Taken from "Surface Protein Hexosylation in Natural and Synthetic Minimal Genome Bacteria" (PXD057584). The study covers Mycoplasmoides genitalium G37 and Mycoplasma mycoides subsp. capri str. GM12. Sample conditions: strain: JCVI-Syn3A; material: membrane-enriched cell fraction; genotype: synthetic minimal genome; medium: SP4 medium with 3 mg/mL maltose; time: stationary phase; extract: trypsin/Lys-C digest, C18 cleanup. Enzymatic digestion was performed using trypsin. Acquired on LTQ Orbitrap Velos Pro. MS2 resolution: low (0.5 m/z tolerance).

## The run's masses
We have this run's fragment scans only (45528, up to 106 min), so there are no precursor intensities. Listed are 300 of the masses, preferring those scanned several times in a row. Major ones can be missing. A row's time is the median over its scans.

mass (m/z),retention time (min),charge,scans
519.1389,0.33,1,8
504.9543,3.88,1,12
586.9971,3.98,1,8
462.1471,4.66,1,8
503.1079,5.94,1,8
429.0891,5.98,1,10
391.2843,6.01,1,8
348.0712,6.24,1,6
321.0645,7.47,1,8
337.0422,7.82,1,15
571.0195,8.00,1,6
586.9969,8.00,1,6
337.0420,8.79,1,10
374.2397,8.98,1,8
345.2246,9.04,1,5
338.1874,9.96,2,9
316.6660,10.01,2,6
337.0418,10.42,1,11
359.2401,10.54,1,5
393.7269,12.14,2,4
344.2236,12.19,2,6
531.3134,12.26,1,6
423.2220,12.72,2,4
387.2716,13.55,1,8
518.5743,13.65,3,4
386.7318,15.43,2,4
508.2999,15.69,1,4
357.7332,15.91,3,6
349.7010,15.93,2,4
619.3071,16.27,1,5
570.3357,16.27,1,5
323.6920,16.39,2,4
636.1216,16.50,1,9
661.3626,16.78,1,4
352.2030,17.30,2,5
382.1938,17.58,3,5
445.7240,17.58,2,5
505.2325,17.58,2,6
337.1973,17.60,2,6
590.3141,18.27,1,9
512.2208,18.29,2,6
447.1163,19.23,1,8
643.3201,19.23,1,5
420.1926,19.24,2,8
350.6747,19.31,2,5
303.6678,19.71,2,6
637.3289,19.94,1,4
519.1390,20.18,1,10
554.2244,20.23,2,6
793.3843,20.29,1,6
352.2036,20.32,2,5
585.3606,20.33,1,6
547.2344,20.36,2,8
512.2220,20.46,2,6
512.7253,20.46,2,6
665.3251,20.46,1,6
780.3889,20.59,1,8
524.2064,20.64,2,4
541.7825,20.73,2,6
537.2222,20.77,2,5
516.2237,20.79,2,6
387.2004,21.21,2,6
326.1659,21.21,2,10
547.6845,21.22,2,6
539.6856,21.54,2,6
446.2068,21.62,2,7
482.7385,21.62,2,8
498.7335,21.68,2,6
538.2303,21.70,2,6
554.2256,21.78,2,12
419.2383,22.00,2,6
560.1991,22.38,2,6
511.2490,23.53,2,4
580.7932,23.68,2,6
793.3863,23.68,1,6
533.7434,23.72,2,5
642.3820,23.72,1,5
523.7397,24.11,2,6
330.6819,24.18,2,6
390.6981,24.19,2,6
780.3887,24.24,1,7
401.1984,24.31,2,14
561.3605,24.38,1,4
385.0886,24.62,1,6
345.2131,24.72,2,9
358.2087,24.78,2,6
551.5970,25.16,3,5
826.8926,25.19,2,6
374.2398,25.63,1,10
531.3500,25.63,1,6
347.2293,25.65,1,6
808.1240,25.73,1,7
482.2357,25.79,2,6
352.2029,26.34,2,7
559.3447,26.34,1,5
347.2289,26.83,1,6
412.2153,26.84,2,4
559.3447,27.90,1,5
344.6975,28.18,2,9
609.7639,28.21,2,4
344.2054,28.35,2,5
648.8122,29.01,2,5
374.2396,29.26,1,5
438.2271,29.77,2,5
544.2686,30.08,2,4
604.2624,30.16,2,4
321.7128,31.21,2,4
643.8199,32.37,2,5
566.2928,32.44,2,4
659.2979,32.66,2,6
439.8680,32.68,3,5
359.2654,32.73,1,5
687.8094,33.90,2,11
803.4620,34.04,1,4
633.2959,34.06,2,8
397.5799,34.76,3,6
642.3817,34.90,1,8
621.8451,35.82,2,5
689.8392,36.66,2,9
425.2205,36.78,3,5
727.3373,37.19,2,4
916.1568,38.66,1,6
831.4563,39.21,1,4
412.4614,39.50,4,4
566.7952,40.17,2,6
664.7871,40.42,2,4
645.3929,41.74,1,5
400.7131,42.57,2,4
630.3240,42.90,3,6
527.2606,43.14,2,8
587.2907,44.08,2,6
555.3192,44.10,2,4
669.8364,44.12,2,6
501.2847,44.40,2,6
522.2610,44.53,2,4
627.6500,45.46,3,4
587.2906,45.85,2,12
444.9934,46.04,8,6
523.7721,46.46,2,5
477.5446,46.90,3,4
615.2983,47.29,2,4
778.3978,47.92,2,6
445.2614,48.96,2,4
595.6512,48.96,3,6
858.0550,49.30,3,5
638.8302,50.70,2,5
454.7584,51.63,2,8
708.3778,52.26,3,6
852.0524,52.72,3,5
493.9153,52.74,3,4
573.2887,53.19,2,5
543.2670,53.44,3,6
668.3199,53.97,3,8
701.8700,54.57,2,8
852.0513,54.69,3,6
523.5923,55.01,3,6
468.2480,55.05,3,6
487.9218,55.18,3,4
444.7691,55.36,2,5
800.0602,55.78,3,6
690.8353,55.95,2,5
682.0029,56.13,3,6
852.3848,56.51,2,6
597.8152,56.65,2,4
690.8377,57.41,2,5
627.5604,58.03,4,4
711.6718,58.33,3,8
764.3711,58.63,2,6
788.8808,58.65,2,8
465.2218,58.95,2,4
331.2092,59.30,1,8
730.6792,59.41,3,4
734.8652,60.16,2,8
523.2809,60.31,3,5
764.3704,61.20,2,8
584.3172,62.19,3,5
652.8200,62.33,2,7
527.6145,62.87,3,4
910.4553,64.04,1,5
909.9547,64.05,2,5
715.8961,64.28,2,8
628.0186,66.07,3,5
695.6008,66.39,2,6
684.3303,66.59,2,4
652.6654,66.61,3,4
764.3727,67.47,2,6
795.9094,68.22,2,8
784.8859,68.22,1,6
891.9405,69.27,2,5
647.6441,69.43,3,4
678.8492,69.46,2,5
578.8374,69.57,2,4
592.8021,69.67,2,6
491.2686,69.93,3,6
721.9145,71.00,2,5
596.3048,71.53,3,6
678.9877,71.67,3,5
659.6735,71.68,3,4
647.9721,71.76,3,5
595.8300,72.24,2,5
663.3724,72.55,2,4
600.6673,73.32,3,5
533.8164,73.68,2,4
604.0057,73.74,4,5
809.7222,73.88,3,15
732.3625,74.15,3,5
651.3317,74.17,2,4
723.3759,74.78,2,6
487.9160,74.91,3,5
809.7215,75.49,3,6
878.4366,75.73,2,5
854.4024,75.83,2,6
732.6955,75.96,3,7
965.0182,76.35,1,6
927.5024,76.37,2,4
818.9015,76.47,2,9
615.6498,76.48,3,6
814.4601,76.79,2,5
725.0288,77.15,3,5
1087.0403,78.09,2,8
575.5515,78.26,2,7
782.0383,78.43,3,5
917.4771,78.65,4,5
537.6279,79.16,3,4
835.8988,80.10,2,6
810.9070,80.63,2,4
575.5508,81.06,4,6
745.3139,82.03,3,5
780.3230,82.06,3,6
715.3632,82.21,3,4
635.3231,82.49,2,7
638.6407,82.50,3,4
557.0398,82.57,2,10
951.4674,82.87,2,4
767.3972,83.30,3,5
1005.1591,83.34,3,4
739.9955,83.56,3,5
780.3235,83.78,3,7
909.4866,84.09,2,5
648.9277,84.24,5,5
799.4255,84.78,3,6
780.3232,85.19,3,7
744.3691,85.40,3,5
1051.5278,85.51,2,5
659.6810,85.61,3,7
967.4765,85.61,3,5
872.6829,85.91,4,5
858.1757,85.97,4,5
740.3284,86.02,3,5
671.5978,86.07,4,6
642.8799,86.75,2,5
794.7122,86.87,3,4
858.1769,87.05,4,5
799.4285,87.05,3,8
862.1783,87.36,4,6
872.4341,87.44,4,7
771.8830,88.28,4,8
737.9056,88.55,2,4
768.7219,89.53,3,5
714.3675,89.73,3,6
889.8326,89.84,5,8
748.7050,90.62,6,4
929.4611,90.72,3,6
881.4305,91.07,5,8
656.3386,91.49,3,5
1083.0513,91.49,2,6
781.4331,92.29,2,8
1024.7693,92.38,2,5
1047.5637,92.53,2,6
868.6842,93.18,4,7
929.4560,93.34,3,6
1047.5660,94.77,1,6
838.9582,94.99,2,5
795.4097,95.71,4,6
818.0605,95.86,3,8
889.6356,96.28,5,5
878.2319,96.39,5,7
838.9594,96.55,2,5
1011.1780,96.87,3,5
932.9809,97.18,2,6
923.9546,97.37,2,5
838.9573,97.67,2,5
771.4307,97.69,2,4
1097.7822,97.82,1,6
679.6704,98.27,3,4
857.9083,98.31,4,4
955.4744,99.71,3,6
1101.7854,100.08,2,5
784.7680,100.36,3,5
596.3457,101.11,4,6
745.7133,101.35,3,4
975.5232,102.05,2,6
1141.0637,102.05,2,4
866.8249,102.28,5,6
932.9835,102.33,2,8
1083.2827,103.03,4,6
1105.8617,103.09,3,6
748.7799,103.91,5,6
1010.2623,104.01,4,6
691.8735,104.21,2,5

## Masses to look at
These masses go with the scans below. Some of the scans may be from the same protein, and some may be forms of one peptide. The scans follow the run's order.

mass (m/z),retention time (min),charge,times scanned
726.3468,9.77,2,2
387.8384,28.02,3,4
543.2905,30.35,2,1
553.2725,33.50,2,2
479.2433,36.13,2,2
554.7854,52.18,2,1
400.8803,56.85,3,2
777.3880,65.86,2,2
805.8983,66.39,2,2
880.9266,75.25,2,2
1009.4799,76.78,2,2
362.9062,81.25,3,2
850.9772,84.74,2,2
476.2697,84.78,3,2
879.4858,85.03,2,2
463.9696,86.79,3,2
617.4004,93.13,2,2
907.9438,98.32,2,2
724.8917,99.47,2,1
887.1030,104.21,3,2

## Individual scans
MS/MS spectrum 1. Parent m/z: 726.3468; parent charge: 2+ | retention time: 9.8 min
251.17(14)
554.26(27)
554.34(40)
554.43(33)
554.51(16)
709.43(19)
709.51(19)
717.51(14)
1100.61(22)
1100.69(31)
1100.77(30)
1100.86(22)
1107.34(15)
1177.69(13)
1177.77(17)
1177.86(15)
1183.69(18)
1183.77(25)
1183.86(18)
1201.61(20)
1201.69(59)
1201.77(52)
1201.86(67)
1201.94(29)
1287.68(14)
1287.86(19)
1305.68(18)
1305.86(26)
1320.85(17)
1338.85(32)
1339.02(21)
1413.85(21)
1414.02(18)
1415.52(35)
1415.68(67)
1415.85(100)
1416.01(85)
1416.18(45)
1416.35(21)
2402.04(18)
Best candidate: IHTSGHASQEEQK
How sure: fairly confident
Lower-ranked matches: nothing close
Protein: Ribonuclease J (rnjA, A0AAE2EID4, Mycoplasma mycoides)
Assigned peaks:
y11	1201.86
y12	1338.85
y10	1100.69
b12	1305.86
y11-18	1183.77
b12-18	1287.86
y12-18	1320.85
b11	1177.77
precursor-18^2	717.51
b2	251.17

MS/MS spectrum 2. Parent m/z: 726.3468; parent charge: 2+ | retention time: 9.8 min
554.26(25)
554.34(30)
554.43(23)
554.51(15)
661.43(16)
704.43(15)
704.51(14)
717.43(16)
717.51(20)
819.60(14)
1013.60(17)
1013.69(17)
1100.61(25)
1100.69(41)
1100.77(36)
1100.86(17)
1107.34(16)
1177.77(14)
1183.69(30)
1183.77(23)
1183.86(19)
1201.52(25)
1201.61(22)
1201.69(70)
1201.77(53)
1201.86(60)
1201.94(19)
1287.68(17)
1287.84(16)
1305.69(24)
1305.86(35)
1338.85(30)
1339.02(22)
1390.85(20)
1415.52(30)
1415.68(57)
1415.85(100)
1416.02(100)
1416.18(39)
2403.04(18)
Same precursor as scan 1 and at about the same time. The peaks in common include that scan's b11, b12, y10, y11 and y12.
Best candidate: IHTSGHASQEEQK
How sure: confident
Lower-ranked matches: nothing close
Protein: Ribonuclease J (rnjA, A0AAE2EID4, Mycoplasma mycoides)
Assigned peaks:
y11	1201.69
y10	1100.69
b12	1305.86
y12	1338.85
y11-18	1183.77
precursor-18^2	717.51
y9	1013.69
b12-18	1287.68
y5	661.43
b7	704.43
b11	1177.77
y7	819.60

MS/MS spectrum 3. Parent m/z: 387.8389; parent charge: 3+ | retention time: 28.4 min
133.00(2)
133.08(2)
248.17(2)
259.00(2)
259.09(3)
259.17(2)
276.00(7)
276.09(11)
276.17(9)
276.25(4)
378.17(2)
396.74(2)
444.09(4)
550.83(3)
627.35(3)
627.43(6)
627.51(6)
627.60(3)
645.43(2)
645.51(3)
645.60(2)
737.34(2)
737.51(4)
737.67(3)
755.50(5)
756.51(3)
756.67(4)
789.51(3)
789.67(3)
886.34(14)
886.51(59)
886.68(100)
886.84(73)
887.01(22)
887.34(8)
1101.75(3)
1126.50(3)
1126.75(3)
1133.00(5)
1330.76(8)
Best candidate: not identified

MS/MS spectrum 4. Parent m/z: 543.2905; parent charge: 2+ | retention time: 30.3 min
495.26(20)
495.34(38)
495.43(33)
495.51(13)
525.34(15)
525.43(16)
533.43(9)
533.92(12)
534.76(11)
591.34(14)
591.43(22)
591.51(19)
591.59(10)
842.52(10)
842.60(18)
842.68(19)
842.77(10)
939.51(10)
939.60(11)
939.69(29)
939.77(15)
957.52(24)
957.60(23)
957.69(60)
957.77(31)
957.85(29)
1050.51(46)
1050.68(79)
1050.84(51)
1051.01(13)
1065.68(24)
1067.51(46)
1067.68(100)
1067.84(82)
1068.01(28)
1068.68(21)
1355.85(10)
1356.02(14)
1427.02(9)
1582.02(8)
Best candidate: KDFTVPNHK
How sure: fairly confident
Lower-ranked matches: nothing close
Protein: Metallo-beta-lactamase superfamily protein (TS59_0332, A0AAE2EJF7, Mycoplasma mycoides)
Assigned peaks:
y8	957.69
y4	495.34
b8	939.69
b5	591.43
y7	842.68

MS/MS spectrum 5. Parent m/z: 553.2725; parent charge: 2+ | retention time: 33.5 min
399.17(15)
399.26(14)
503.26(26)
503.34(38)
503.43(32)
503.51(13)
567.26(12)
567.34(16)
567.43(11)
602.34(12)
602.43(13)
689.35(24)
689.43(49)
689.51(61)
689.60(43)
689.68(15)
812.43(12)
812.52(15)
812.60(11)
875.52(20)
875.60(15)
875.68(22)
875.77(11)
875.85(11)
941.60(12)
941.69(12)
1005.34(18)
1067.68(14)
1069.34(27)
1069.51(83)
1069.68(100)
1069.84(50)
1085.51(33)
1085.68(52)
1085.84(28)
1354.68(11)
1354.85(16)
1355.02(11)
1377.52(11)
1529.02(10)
Best candidate: ETGESVNLEK
How sure: fairly confident
Lower-ranked matches: nothing close
Protein: Ribonuclease J (rnjA, A0AAE2EID4, Mycoplasma mycoides)
Assigned peaks:
y6	689.51
y4	503.34
y8	875.68
b4-18	399.17
b8-18	812.52
y5	602.43
b9-18	941.69

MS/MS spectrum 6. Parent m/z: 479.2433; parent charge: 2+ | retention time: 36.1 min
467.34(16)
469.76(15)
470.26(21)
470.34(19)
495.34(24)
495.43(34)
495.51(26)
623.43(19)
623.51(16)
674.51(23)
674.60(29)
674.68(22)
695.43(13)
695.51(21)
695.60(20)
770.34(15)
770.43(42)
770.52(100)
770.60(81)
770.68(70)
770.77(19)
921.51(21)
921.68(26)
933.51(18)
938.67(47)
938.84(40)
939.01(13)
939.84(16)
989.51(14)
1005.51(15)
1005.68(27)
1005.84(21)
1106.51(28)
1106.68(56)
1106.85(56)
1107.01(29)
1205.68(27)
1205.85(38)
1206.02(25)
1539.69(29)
Best candidate: DFTVPNHK
How sure: fairly confident
Lower-ranked matches: nothing close
Protein: Metallo-beta-lactamase superfamily protein (TS59_0332, A0AAE2EJF7, Mycoplasma mycoides)
Assigned peaks:
y4	495.43
b6	674.60
precursor-18^2	470.26
y6	695.51

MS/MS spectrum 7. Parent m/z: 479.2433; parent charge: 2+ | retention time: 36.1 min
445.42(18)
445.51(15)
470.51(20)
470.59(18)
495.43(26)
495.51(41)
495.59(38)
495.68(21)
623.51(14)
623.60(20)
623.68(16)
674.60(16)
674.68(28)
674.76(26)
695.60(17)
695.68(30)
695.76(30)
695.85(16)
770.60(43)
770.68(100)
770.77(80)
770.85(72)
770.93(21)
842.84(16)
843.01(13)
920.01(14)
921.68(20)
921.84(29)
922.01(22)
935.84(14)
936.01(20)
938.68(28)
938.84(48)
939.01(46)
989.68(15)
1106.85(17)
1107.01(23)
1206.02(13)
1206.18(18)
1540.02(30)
Same precursor as scan 6 and at about the same time. Recurring here: scan 6's b6, y4 and y6.
Best candidate: DFTVPNHK
How sure: fairly confident
Lower-ranked matches: nothing close
Protein: Metallo-beta-lactamase superfamily protein (TS59_0332, A0AAE2EJF7, Mycoplasma mycoides)
Assigned peaks:
y4	495.51
y6	695.68
b6	674.68
precursor-18^2	470.51
b4-18	445.42
y7	842.84

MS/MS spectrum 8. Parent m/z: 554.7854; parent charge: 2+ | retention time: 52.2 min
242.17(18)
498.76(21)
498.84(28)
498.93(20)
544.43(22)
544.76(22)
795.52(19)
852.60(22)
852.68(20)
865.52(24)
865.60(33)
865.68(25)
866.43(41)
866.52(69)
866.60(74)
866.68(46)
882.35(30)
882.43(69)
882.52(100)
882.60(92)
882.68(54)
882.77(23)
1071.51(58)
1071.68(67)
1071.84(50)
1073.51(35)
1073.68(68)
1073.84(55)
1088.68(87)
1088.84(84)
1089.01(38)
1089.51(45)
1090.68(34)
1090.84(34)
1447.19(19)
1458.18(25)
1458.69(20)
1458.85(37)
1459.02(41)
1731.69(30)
Best candidate: LISDAEFASR
How sure: tentative
Lower-ranked matches: nothing close
Protein: Metallo-beta-lactamase superfamily protein (TS59_0332, A0AAE2EJF7, Mycoplasma mycoides), if the peptide is right
Assigned peaks:
y8	882.52
y8-17	865.52
y7	795.52

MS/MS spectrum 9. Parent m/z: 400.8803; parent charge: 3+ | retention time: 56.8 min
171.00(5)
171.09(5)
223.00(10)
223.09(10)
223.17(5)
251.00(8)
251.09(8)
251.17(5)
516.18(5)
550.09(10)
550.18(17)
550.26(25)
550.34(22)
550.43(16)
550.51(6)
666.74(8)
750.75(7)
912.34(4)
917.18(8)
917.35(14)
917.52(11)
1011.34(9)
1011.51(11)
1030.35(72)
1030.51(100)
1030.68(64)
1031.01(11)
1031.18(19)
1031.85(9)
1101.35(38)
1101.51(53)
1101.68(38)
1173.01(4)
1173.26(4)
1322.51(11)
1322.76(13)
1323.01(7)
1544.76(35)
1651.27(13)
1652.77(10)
Best candidate: unidentified

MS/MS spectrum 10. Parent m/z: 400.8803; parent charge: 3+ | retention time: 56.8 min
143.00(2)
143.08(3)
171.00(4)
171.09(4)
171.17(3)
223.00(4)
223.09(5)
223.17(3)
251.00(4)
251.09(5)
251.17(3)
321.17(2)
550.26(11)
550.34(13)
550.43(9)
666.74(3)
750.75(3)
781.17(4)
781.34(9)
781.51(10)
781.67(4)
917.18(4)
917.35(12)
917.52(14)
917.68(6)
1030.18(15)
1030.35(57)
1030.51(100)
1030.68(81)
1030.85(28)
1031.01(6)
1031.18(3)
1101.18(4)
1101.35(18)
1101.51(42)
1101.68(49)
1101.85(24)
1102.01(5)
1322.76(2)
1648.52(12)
Best candidate: none found

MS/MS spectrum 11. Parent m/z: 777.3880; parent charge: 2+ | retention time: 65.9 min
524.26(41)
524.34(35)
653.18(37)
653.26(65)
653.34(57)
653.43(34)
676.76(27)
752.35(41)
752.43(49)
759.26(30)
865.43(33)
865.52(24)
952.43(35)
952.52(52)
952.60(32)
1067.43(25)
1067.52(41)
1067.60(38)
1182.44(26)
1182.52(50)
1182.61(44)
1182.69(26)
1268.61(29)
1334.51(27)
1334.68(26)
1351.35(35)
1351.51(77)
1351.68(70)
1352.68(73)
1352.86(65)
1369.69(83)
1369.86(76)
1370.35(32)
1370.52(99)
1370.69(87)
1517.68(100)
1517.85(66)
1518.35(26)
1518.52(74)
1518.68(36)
Best candidate: IATSNDSLVEFTEK
How sure: confident
Lower-ranked matches: nothing close
Protein: Metallo-beta-lactamase superfamily protein (TS59_0332, A0AAE2EJF7, Mycoplasma mycoides)
Assigned peaks:
y12	1369.69
y5	653.26
y8	952.52
y6	752.43
y4	524.26
y9	1067.52
y7	865.43
y11	1268.61
y12-18^2 or y12-17^2	676.76

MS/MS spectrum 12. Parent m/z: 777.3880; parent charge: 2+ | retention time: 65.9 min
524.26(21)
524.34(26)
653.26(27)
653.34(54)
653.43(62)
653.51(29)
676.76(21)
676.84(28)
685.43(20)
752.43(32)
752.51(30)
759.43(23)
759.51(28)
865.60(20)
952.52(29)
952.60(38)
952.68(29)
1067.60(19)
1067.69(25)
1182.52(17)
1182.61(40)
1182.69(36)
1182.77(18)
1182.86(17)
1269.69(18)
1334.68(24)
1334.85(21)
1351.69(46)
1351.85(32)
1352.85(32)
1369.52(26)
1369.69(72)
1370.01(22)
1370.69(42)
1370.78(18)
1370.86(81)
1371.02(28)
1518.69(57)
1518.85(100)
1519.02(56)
Same precursor as scan 11 and at about the same time. Shared peaks include that scan's y4, y5, y6, y7, y8, y9 and y12.
Best candidate: IATSNDSLVEFTEK
How sure: confident
Lower-ranked matches: nothing close
Protein: Metallo-beta-lactamase superfamily protein (TS59_0332, A0AAE2EJF7, Mycoplasma mycoides)
Assigned peaks:
y12	1369.69
y5	653.43
y8	952.60
y6	752.43
y4	524.34
y9	1067.69
y7	865.60
y12^2	685.43

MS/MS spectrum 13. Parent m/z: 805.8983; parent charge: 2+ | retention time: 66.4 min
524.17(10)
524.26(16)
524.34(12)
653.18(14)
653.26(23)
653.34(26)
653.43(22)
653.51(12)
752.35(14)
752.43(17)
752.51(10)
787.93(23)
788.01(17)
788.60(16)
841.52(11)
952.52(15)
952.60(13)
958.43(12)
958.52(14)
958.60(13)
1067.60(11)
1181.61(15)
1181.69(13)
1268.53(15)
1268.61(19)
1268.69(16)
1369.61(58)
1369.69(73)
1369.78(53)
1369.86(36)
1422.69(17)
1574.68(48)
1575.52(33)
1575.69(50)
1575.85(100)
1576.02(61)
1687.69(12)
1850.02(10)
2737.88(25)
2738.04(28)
Relative to scan 11, the neutral mass is about 57.02 Da heavier. Shared peaks include scan 11's y4, y5, y6, y8, y9, y11 and y12.
Best candidate: (+57.02)-IATSNDSLVEFTEK
How sure: leaning
Lower-ranked matches: nothing close
Protein: Metallo-beta-lactamase superfamily protein (TS59_0332, A0AAE2EJF7, Mycoplasma mycoides), if the peptide is right
Assigned peaks:
y12	1369.69
y5	653.34
y11	1268.61
y13-18	1422.69
y6	752.43
y4	524.26
y8	952.52
y10	1181.61
b9	958.52
b8-18	841.52
y9	1067.60

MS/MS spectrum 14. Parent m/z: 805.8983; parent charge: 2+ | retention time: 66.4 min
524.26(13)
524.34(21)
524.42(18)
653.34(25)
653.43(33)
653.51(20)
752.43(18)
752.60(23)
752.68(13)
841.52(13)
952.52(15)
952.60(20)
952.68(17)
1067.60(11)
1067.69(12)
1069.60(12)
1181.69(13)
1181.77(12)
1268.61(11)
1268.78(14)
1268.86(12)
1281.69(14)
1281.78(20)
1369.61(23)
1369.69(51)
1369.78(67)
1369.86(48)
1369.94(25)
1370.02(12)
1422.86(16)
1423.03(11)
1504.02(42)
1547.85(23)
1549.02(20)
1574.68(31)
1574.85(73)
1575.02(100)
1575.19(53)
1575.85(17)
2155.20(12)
Best candidate: (+57.02)-IATSNDSLVEFTEK
How sure: doubtful
Lower-ranked matches: nothing close
Protein: Metallo-beta-lactamase superfamily protein (TS59_0332, A0AAE2EJF7, Mycoplasma mycoides), if the peptide is right
Assigned peaks:
y12	1369.78
y5	653.43
y6	752.60
y4	524.34
y8	952.60
y13-18	1422.86
y11	1268.78
y10	1181.69
b8-18	841.52
b10-18	1069.60
y9	1067.69

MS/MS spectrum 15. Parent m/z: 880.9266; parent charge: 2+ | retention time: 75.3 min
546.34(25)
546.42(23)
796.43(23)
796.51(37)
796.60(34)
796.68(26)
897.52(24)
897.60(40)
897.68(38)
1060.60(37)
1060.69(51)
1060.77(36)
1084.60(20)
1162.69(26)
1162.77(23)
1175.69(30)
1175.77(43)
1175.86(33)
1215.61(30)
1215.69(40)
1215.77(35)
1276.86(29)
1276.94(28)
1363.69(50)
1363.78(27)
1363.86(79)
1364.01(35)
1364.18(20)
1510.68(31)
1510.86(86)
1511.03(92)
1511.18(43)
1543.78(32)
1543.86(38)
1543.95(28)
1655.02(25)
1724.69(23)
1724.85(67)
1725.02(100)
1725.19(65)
Best candidate: SYFSTDYTHLSQIAK
How sure: confident
Lower-ranked matches: nothing close
Protein: Metallo-beta-lactamase superfamily protein (TS59_0332, A0AAE2EJF7, Mycoplasma mycoides)
Assigned peaks:
y13	1511.03
y12	1363.86
y9	1060.69
y10	1175.77
b10	1215.69
y8	897.60
b13	1543.86
y7	796.51
y11	1276.86
y5	546.34
b9-18	1084.60

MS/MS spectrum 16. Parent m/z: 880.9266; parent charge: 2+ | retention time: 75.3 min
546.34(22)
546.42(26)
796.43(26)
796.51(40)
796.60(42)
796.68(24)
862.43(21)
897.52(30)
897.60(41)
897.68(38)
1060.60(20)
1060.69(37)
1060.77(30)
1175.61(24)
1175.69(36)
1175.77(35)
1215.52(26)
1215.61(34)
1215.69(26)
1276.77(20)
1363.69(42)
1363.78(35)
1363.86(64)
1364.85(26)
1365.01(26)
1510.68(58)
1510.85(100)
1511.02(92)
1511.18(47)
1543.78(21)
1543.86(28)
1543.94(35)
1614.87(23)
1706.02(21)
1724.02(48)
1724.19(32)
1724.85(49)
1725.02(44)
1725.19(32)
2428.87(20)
Same precursor as scan 15 and at about the same time. Shared peaks include scan 15's y5, y7, y8, y9, y10, y11, y12 and y13.
Best candidate: SYFSTDYTHLSQIAK
How sure: confident
Lower-ranked matches: nothing close
Protein: Metallo-beta-lactamase superfamily protein (TS59_0332, A0AAE2EJF7, Mycoplasma mycoides)
Assigned peaks:
y13	1510.85
y12	1363.86
y7	796.60
y8	897.60
y9	1060.69
y10	1175.69
b13	1543.94
b10	1215.61
y5	546.42
y12+i	1364.85
b14	1614.87
y11	1276.77

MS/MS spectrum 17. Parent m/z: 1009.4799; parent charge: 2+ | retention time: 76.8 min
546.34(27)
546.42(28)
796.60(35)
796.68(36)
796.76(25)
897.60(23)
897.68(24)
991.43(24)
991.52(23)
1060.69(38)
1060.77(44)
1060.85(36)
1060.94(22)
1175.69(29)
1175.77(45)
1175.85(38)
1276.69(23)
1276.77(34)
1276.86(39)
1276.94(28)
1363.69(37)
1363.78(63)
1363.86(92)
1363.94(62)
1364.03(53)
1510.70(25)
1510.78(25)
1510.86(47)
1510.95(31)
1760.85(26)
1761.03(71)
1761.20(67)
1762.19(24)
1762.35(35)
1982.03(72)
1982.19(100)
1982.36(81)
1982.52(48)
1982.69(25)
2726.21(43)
Compared with scan 15, the neutral mass is about 257.11 Da heavier. Recurring here: scan 15's y5, y7, y8, y9, y10, y11, y12 and y13.
Best candidate: EQSYFSTDYTHLSQIAK
How sure: fairly confident
Lower-ranked matches: nothing close
Protein: Metallo-beta-lactamase superfamily protein (TS59_0332, A0AAE2EJF7, Mycoplasma mycoides)
Assigned peaks:
y12	1363.86
y15	1761.03
y13	1510.86
y10	1175.77
y9	1060.77
y11	1276.86
y7	796.68
y5	546.42
y8	897.68

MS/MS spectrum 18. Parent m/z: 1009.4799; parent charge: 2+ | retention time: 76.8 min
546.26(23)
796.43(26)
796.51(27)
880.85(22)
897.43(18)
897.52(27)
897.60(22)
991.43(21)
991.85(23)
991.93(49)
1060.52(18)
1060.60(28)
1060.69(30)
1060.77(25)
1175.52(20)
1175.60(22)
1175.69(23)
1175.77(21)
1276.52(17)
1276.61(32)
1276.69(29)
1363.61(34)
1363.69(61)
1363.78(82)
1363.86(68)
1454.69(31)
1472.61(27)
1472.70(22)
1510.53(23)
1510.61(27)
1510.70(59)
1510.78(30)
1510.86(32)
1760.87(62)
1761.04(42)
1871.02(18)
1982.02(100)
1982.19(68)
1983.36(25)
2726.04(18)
Same precursor as scan 17 and at about the same time. Recurring here: that scan's y7, y8, y9, y10, y11, y12, y13 and y15.
Best candidate: EQSYFSTDYTHLSQIAK
How sure: confident
Lower-ranked matches: nothing close
Protein: Metallo-beta-lactamase superfamily protein (TS59_0332, A0AAE2EJF7, Mycoplasma mycoides)
Assigned peaks:
y12	1363.78
y15	1760.87
y13	1510.70
y11	1276.61
b12-18	1454.69
y9	1060.69
y8	897.52
y7	796.51
b12	1472.61
y5	546.26
y10	1175.69
y15^2	880.85
y16-18	1871.02

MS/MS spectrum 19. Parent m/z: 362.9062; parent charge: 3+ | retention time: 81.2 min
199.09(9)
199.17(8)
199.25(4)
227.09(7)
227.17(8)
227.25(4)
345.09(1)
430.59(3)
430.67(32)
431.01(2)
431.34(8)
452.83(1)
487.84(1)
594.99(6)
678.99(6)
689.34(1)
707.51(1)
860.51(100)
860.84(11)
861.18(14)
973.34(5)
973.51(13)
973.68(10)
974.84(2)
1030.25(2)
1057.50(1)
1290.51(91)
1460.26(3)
Best candidate: LLFSLIRPK
How sure: fairly confident
Lower-ranked matches: nothing close
Protein: Ribonuclease J (rnjA, A0AAE2EID4, Mycoplasma mycoides)
Assigned peaks:
y7	860.51
y7^2	430.67
y8	973.51
a2	199.09
b2	227.25

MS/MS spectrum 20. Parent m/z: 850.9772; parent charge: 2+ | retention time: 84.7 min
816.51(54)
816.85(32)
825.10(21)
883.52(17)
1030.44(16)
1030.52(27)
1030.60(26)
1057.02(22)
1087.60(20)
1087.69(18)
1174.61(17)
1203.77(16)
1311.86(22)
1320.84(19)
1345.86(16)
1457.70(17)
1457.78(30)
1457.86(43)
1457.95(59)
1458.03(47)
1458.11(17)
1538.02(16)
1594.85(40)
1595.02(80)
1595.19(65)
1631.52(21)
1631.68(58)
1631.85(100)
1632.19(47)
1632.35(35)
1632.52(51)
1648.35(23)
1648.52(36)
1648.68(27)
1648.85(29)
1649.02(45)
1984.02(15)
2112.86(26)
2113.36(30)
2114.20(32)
Best candidate: YPEKDILGIDTVIPK
How sure: tentative
Lower-ranked matches: nothing close
Protein: Metallo-beta-lactamase superfamily protein (TS59_0332, A0AAE2EJF7, Mycoplasma mycoides), if the peptide is right
Assigned peaks:
b13	1457.95
y12	1311.86
y14	1538.02

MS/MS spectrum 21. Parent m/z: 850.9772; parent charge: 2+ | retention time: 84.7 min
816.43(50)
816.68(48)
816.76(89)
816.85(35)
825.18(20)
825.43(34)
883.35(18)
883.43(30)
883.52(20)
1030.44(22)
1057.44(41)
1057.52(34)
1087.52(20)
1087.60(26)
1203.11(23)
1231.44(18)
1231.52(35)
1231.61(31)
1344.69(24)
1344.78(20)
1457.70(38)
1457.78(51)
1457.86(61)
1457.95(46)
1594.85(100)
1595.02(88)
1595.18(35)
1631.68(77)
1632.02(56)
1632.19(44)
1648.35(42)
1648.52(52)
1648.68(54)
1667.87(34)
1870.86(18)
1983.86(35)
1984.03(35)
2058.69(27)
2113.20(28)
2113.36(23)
Best candidate: YPEKDILGIDTVIPK
How sure: tentative
Lower-ranked matches: nothing close
Protein: Metallo-beta-lactamase superfamily protein (TS59_0332, A0AAE2EJF7, Mycoplasma mycoides), if the peptide is right
Assigned peaks:
b13	1457.86
b12	1344.69

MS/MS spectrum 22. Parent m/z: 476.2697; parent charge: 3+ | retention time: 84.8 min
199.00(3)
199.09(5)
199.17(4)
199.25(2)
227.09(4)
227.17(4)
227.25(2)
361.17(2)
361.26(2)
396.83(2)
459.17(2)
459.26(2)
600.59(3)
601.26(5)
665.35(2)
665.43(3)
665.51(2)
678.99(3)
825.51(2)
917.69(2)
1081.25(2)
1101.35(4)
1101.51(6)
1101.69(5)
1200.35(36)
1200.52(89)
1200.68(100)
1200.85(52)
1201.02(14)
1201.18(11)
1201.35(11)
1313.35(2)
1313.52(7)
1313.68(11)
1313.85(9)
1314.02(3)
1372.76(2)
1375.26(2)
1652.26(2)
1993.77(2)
Best candidate: IIVAIFEEDIHK
How sure: confident
Lower-ranked matches: nothing close
Protein: Metallo-beta-lactamase superfamily protein (TS59_0332, A0AAE2EJF7, Mycoplasma mycoides)
Assigned peaks:
y10	1200.68
y11	1313.68
y9	1101.51
y10^2	601.26
b2	227.09
y7^2	459.17

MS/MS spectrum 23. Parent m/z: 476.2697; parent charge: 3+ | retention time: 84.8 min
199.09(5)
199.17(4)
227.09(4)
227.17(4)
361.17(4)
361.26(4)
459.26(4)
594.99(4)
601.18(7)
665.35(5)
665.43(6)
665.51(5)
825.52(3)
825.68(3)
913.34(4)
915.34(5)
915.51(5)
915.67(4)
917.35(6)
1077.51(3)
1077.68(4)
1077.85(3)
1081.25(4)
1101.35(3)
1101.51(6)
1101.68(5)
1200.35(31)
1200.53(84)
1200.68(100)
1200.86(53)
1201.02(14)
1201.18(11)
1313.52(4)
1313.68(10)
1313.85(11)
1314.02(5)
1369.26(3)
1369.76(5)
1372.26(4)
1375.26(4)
The same precursor as scan 22 and at about the same time. The peaks in common include that scan's b2, y7^2, y9, y10 and y11.
Best candidate: IIVAIFEEDIHK
How sure: confident
Lower-ranked matches: nothing close
Protein: Metallo-beta-lactamase superfamily protein (TS59_0332, A0AAE2EJF7, Mycoplasma mycoides)
Assigned peaks:
y10	1200.68
y11	1313.85
y9	1101.51
y7	917.35
b8	915.51
y7^2	459.26
b2	227.17

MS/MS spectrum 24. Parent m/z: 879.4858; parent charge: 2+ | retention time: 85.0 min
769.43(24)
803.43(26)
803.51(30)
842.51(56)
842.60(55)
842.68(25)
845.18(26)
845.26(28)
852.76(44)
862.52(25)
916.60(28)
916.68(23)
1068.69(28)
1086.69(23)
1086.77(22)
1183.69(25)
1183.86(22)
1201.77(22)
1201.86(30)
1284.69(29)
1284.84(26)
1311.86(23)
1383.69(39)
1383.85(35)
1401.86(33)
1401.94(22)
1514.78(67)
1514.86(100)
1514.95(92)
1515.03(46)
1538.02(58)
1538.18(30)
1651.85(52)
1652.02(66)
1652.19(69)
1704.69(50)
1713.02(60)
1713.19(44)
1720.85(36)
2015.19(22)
Best candidate: (+57.02)-YPEKDILGIDTVIPK
How sure: fairly confident
Lower-ranked matches: nothing close
Protein: Metallo-beta-lactamase superfamily protein (TS59_0332, A0AAE2EJF7, Mycoplasma mycoides)
Assigned peaks:
b13	1514.86
y14	1538.02
y8	842.51
b12-18	1383.85
b12	1401.86
b10	1201.86
b6	803.51
b11-18	1284.69
b7	916.60
y10 or b9-18	1068.69
y14^2	769.43
b9	1086.69
y12	1311.86
y11	1183.86

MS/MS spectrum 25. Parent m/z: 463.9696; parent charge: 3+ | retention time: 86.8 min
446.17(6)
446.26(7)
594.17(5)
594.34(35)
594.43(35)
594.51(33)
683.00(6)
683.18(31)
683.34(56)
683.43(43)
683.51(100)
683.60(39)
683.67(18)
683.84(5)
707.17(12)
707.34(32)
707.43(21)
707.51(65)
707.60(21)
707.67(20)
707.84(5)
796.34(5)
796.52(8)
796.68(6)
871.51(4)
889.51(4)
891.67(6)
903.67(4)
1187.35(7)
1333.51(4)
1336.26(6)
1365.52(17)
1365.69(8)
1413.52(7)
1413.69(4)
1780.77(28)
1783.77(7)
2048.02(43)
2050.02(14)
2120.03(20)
Best candidate: RNPLIIPVILNK
How sure: fairly confident
Lower-ranked matches: nothing close
Protein: Ribonuclease J (rnjA, A0AAE2EID4, Mycoplasma mycoides)
Assigned peaks:
y6	683.51
b6	707.51
b5	594.43
y7	796.52
y8-18^2	446.26
b8	903.67

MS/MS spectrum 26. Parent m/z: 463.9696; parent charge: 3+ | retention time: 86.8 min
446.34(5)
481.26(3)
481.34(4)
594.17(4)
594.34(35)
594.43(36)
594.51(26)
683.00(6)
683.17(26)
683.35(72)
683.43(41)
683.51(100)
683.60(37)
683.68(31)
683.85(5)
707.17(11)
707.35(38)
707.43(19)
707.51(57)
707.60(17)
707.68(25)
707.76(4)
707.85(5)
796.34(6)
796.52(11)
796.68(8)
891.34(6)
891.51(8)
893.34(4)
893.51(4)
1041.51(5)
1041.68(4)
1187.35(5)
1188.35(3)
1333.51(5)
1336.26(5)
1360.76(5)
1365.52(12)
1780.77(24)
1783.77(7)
The same precursor as scan 25 and at about the same time. The peaks in common include that scan's b5, b6, y6 and y7.
Best candidate: RNPLIIPVILNK
How sure: fairly confident
Lower-ranked matches: nothing close
Protein: Ribonuclease J (rnjA, A0AAE2EID4, Mycoplasma mycoides)
Assigned peaks:
y6	683.51
b6	707.51
b5	594.43
y7	796.52
y8-18^2	446.34
b4	481.34

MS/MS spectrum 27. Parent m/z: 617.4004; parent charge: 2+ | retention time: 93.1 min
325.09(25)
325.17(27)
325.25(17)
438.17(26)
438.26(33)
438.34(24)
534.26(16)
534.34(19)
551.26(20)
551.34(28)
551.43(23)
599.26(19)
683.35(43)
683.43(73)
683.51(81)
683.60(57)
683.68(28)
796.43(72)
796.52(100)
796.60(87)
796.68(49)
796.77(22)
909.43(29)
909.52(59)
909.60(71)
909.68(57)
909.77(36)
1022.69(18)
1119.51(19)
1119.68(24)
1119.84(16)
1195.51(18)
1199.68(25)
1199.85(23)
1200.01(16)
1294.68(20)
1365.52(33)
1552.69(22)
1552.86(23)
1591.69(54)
Against scan 25, this peptide measures about 156.10 Da lighter. Shared peaks include scan 25's y6 and y7. Shifted by that mass: scan 25's b5 to 438.26 (b4 here), b6 to 551.34 (b5 here).
Best candidate: NPLIIPVILNK
How sure: confident
Lower-ranked matches: nothing close
Protein: Ribonuclease J (rnjA, A0AAE2EID4, Mycoplasma mycoides)
Assigned peaks:
y7	796.52
y6	683.51
y8	909.60
b4	438.26
b5	551.34
b3	325.17
y10	1119.68
b5-17	534.34
y9	1022.69

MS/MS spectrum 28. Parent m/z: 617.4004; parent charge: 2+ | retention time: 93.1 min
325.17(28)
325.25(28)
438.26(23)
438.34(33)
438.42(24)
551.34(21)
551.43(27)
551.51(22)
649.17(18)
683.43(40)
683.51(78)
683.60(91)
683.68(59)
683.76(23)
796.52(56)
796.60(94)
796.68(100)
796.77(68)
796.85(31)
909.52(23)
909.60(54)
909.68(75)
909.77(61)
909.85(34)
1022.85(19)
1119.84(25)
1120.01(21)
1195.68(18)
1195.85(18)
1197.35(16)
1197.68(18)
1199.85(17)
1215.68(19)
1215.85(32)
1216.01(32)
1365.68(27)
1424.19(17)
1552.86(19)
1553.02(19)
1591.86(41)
Same precursor as scan 27 and at about the same time. The peaks in common include scan 27's b3, b4, b5, y6, y7, y8, y9 and y10.
Best candidate: NPLIIPVILNK
How sure: fairly confident
Lower-ranked matches: nothing close
Protein: Ribonuclease J (rnjA, A0AAE2EID4, Mycoplasma mycoides)
Assigned peaks:
y7	796.68
y6	683.60
y8	909.68
b4	438.34
b3	325.25
b5	551.43
y10	1119.84
y9	1022.85

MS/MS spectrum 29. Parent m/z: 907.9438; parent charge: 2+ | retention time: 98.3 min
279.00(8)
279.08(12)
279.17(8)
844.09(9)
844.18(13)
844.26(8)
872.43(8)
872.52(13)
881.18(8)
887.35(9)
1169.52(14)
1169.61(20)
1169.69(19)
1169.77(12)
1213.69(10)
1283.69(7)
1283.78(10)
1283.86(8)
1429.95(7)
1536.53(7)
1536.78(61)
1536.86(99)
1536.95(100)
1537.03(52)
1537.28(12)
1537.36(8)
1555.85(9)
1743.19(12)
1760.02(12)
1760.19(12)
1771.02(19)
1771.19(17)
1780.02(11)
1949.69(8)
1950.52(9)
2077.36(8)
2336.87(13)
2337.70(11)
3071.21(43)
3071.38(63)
Best candidate: unknown

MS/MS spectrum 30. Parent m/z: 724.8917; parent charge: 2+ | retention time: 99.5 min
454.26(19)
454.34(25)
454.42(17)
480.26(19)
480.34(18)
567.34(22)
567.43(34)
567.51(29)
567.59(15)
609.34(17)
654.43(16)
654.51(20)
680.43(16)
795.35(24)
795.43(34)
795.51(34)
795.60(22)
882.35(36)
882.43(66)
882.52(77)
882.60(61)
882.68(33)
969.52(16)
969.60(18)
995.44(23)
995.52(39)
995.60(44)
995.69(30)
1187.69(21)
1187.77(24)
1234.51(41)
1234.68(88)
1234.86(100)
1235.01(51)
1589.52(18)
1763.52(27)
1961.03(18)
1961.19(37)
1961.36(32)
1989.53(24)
Best candidate: GVLALISDAEFASR
How sure: confident
Lower-ranked matches: nothing close
Protein: Metallo-beta-lactamase superfamily protein (TS59_0332, A0AAE2EJF7, Mycoplasma mycoides)
Assigned peaks:
y8	882.52
y9	995.60
y7	795.43
b6	567.43
b5	454.34
b12	1187.77
b7	654.51
y4	480.26
b10	969.60
y5	609.34
y6	680.43

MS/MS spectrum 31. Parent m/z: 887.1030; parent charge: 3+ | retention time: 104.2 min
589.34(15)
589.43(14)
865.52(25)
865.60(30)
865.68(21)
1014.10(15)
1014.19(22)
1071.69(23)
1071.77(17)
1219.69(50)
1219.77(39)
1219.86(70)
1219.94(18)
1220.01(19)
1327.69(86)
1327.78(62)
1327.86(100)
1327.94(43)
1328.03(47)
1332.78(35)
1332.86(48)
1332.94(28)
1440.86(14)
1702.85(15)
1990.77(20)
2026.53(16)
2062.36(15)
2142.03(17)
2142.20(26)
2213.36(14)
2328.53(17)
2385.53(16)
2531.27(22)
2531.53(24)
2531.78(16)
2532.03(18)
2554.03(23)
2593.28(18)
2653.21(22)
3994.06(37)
Best candidate: FPESTMLGVSAVIPDYSYLAENQK
How sure: fairly confident
Lower-ranked matches: nothing close
Protein: Ribonuclease J (rnjA, A0AAE2EID4, Mycoplasma mycoides)
Assigned peaks:
y11	1327.86
b12	1219.86
b13	1332.86
y7	865.60
b20	2142.20
b20^2	1071.69
b22	2385.53
y5	589.34
y12	1440.86

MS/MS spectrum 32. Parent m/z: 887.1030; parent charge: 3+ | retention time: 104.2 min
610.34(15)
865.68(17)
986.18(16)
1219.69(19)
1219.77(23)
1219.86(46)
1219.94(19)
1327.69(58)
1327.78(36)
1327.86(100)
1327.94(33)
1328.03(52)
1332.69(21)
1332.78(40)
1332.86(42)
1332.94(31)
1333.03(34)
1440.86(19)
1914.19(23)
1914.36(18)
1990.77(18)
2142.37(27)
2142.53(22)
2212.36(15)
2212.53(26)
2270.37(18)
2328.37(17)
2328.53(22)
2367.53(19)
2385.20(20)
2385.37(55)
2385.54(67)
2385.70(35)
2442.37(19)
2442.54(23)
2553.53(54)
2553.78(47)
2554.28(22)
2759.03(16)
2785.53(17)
The same precursor as scan 31 and at about the same time. Recurring here: that scan's b12, b13, b20, b22, y7, y11 and y12.
Best candidate: FPESTMLGVSAVIPDYSYLAENQK
How sure: tentative
Lower-ranked matches: nothing close
Protein: Ribonuclease J (rnjA, A0AAE2EID4, Mycoplasma mycoides), if the peptide is right
Assigned peaks:
y11	1327.86
b22	2385.54
b12	1219.86
b13	1332.86
b20	2142.37
y12	1440.86
y7	865.68
b12^2	610.34

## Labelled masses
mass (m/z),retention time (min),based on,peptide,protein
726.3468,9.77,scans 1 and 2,IHTSGHASQEEQK,rnjA
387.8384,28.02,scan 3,unknown,-
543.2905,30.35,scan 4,KDFTVPNHK,Metallo-beta-lactamase superfamily protein (A0AAE2EJF7)
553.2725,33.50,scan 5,ETGESVNLEK,rnjA
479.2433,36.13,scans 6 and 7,DFTVPNHK,Metallo-beta-lactamase superfamily protein (A0AAE2EJF7)
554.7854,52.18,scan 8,LISDAEFASR (uncertain),"Metallo-beta-lactamase superfamily protein (A0AAE2EJF7), if the peptide is right"
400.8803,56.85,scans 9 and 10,unknown,-
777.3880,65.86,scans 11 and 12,IATSNDSLVEFTEK,Metallo-beta-lactamase superfamily protein (A0AAE2EJF7)
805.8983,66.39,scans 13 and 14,(+57.02)-IATSNDSLVEFTEK (uncertain),"Metallo-beta-lactamase superfamily protein (A0AAE2EJF7), if the peptide is right"
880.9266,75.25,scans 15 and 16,SYFSTDYTHLSQIAK,Metallo-beta-lactamase superfamily protein (A0AAE2EJF7)
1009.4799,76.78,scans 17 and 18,EQSYFSTDYTHLSQIAK,Metallo-beta-lactamase superfamily protein (A0AAE2EJF7)
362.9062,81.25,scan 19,LLFSLIRPK,rnjA
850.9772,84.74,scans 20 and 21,YPEKDILGIDTVIPK (uncertain),"Metallo-beta-lactamase superfamily protein (A0AAE2EJF7), if the peptide is right"
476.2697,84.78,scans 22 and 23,IIVAIFEEDIHK,Metallo-beta-lactamase superfamily protein (A0AAE2EJF7)
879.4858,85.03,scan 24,(+57.02)-YPEKDILGIDTVIPK,Metallo-beta-lactamase superfamily protein (A0AAE2EJF7)
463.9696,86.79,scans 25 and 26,RNPLIIPVILNK,rnjA
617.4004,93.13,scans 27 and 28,NPLIIPVILNK,rnjA
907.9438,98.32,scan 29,unknown,-
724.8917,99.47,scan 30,GVLALISDAEFASR,Metallo-beta-lactamase superfamily protein (A0AAE2EJF7)
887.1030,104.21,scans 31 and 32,FPESTMLGVSAVIPDYSYLAENQK,rnjA

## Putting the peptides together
- Scans 1, 2, 5, 19, 25, 26, 27, 28 and 31: 6 peptides of Ribonuclease J (rnjA, A0AAE2EID4, Mycoplasma mycoides). These scans cover residues 93-116, 416-437, 454-463 and 597-608 of its 610 residues. Scan 32 may belong here too.
- Scans 4, 6, 7, 11, 12, 15, 16, 17, 18, 22, 23, 24 and 30: 8 peptides of Metallo-beta-lactamase superfamily protein (TS59_0332, A0AAE2EJF7, Mycoplasma mycoides). These scans cover residues 37-51, 167-183, 185-207, 223-234 and 306-319 of its 583 residues. Scans 8, 13, 14, 20 and 21 may belong here too.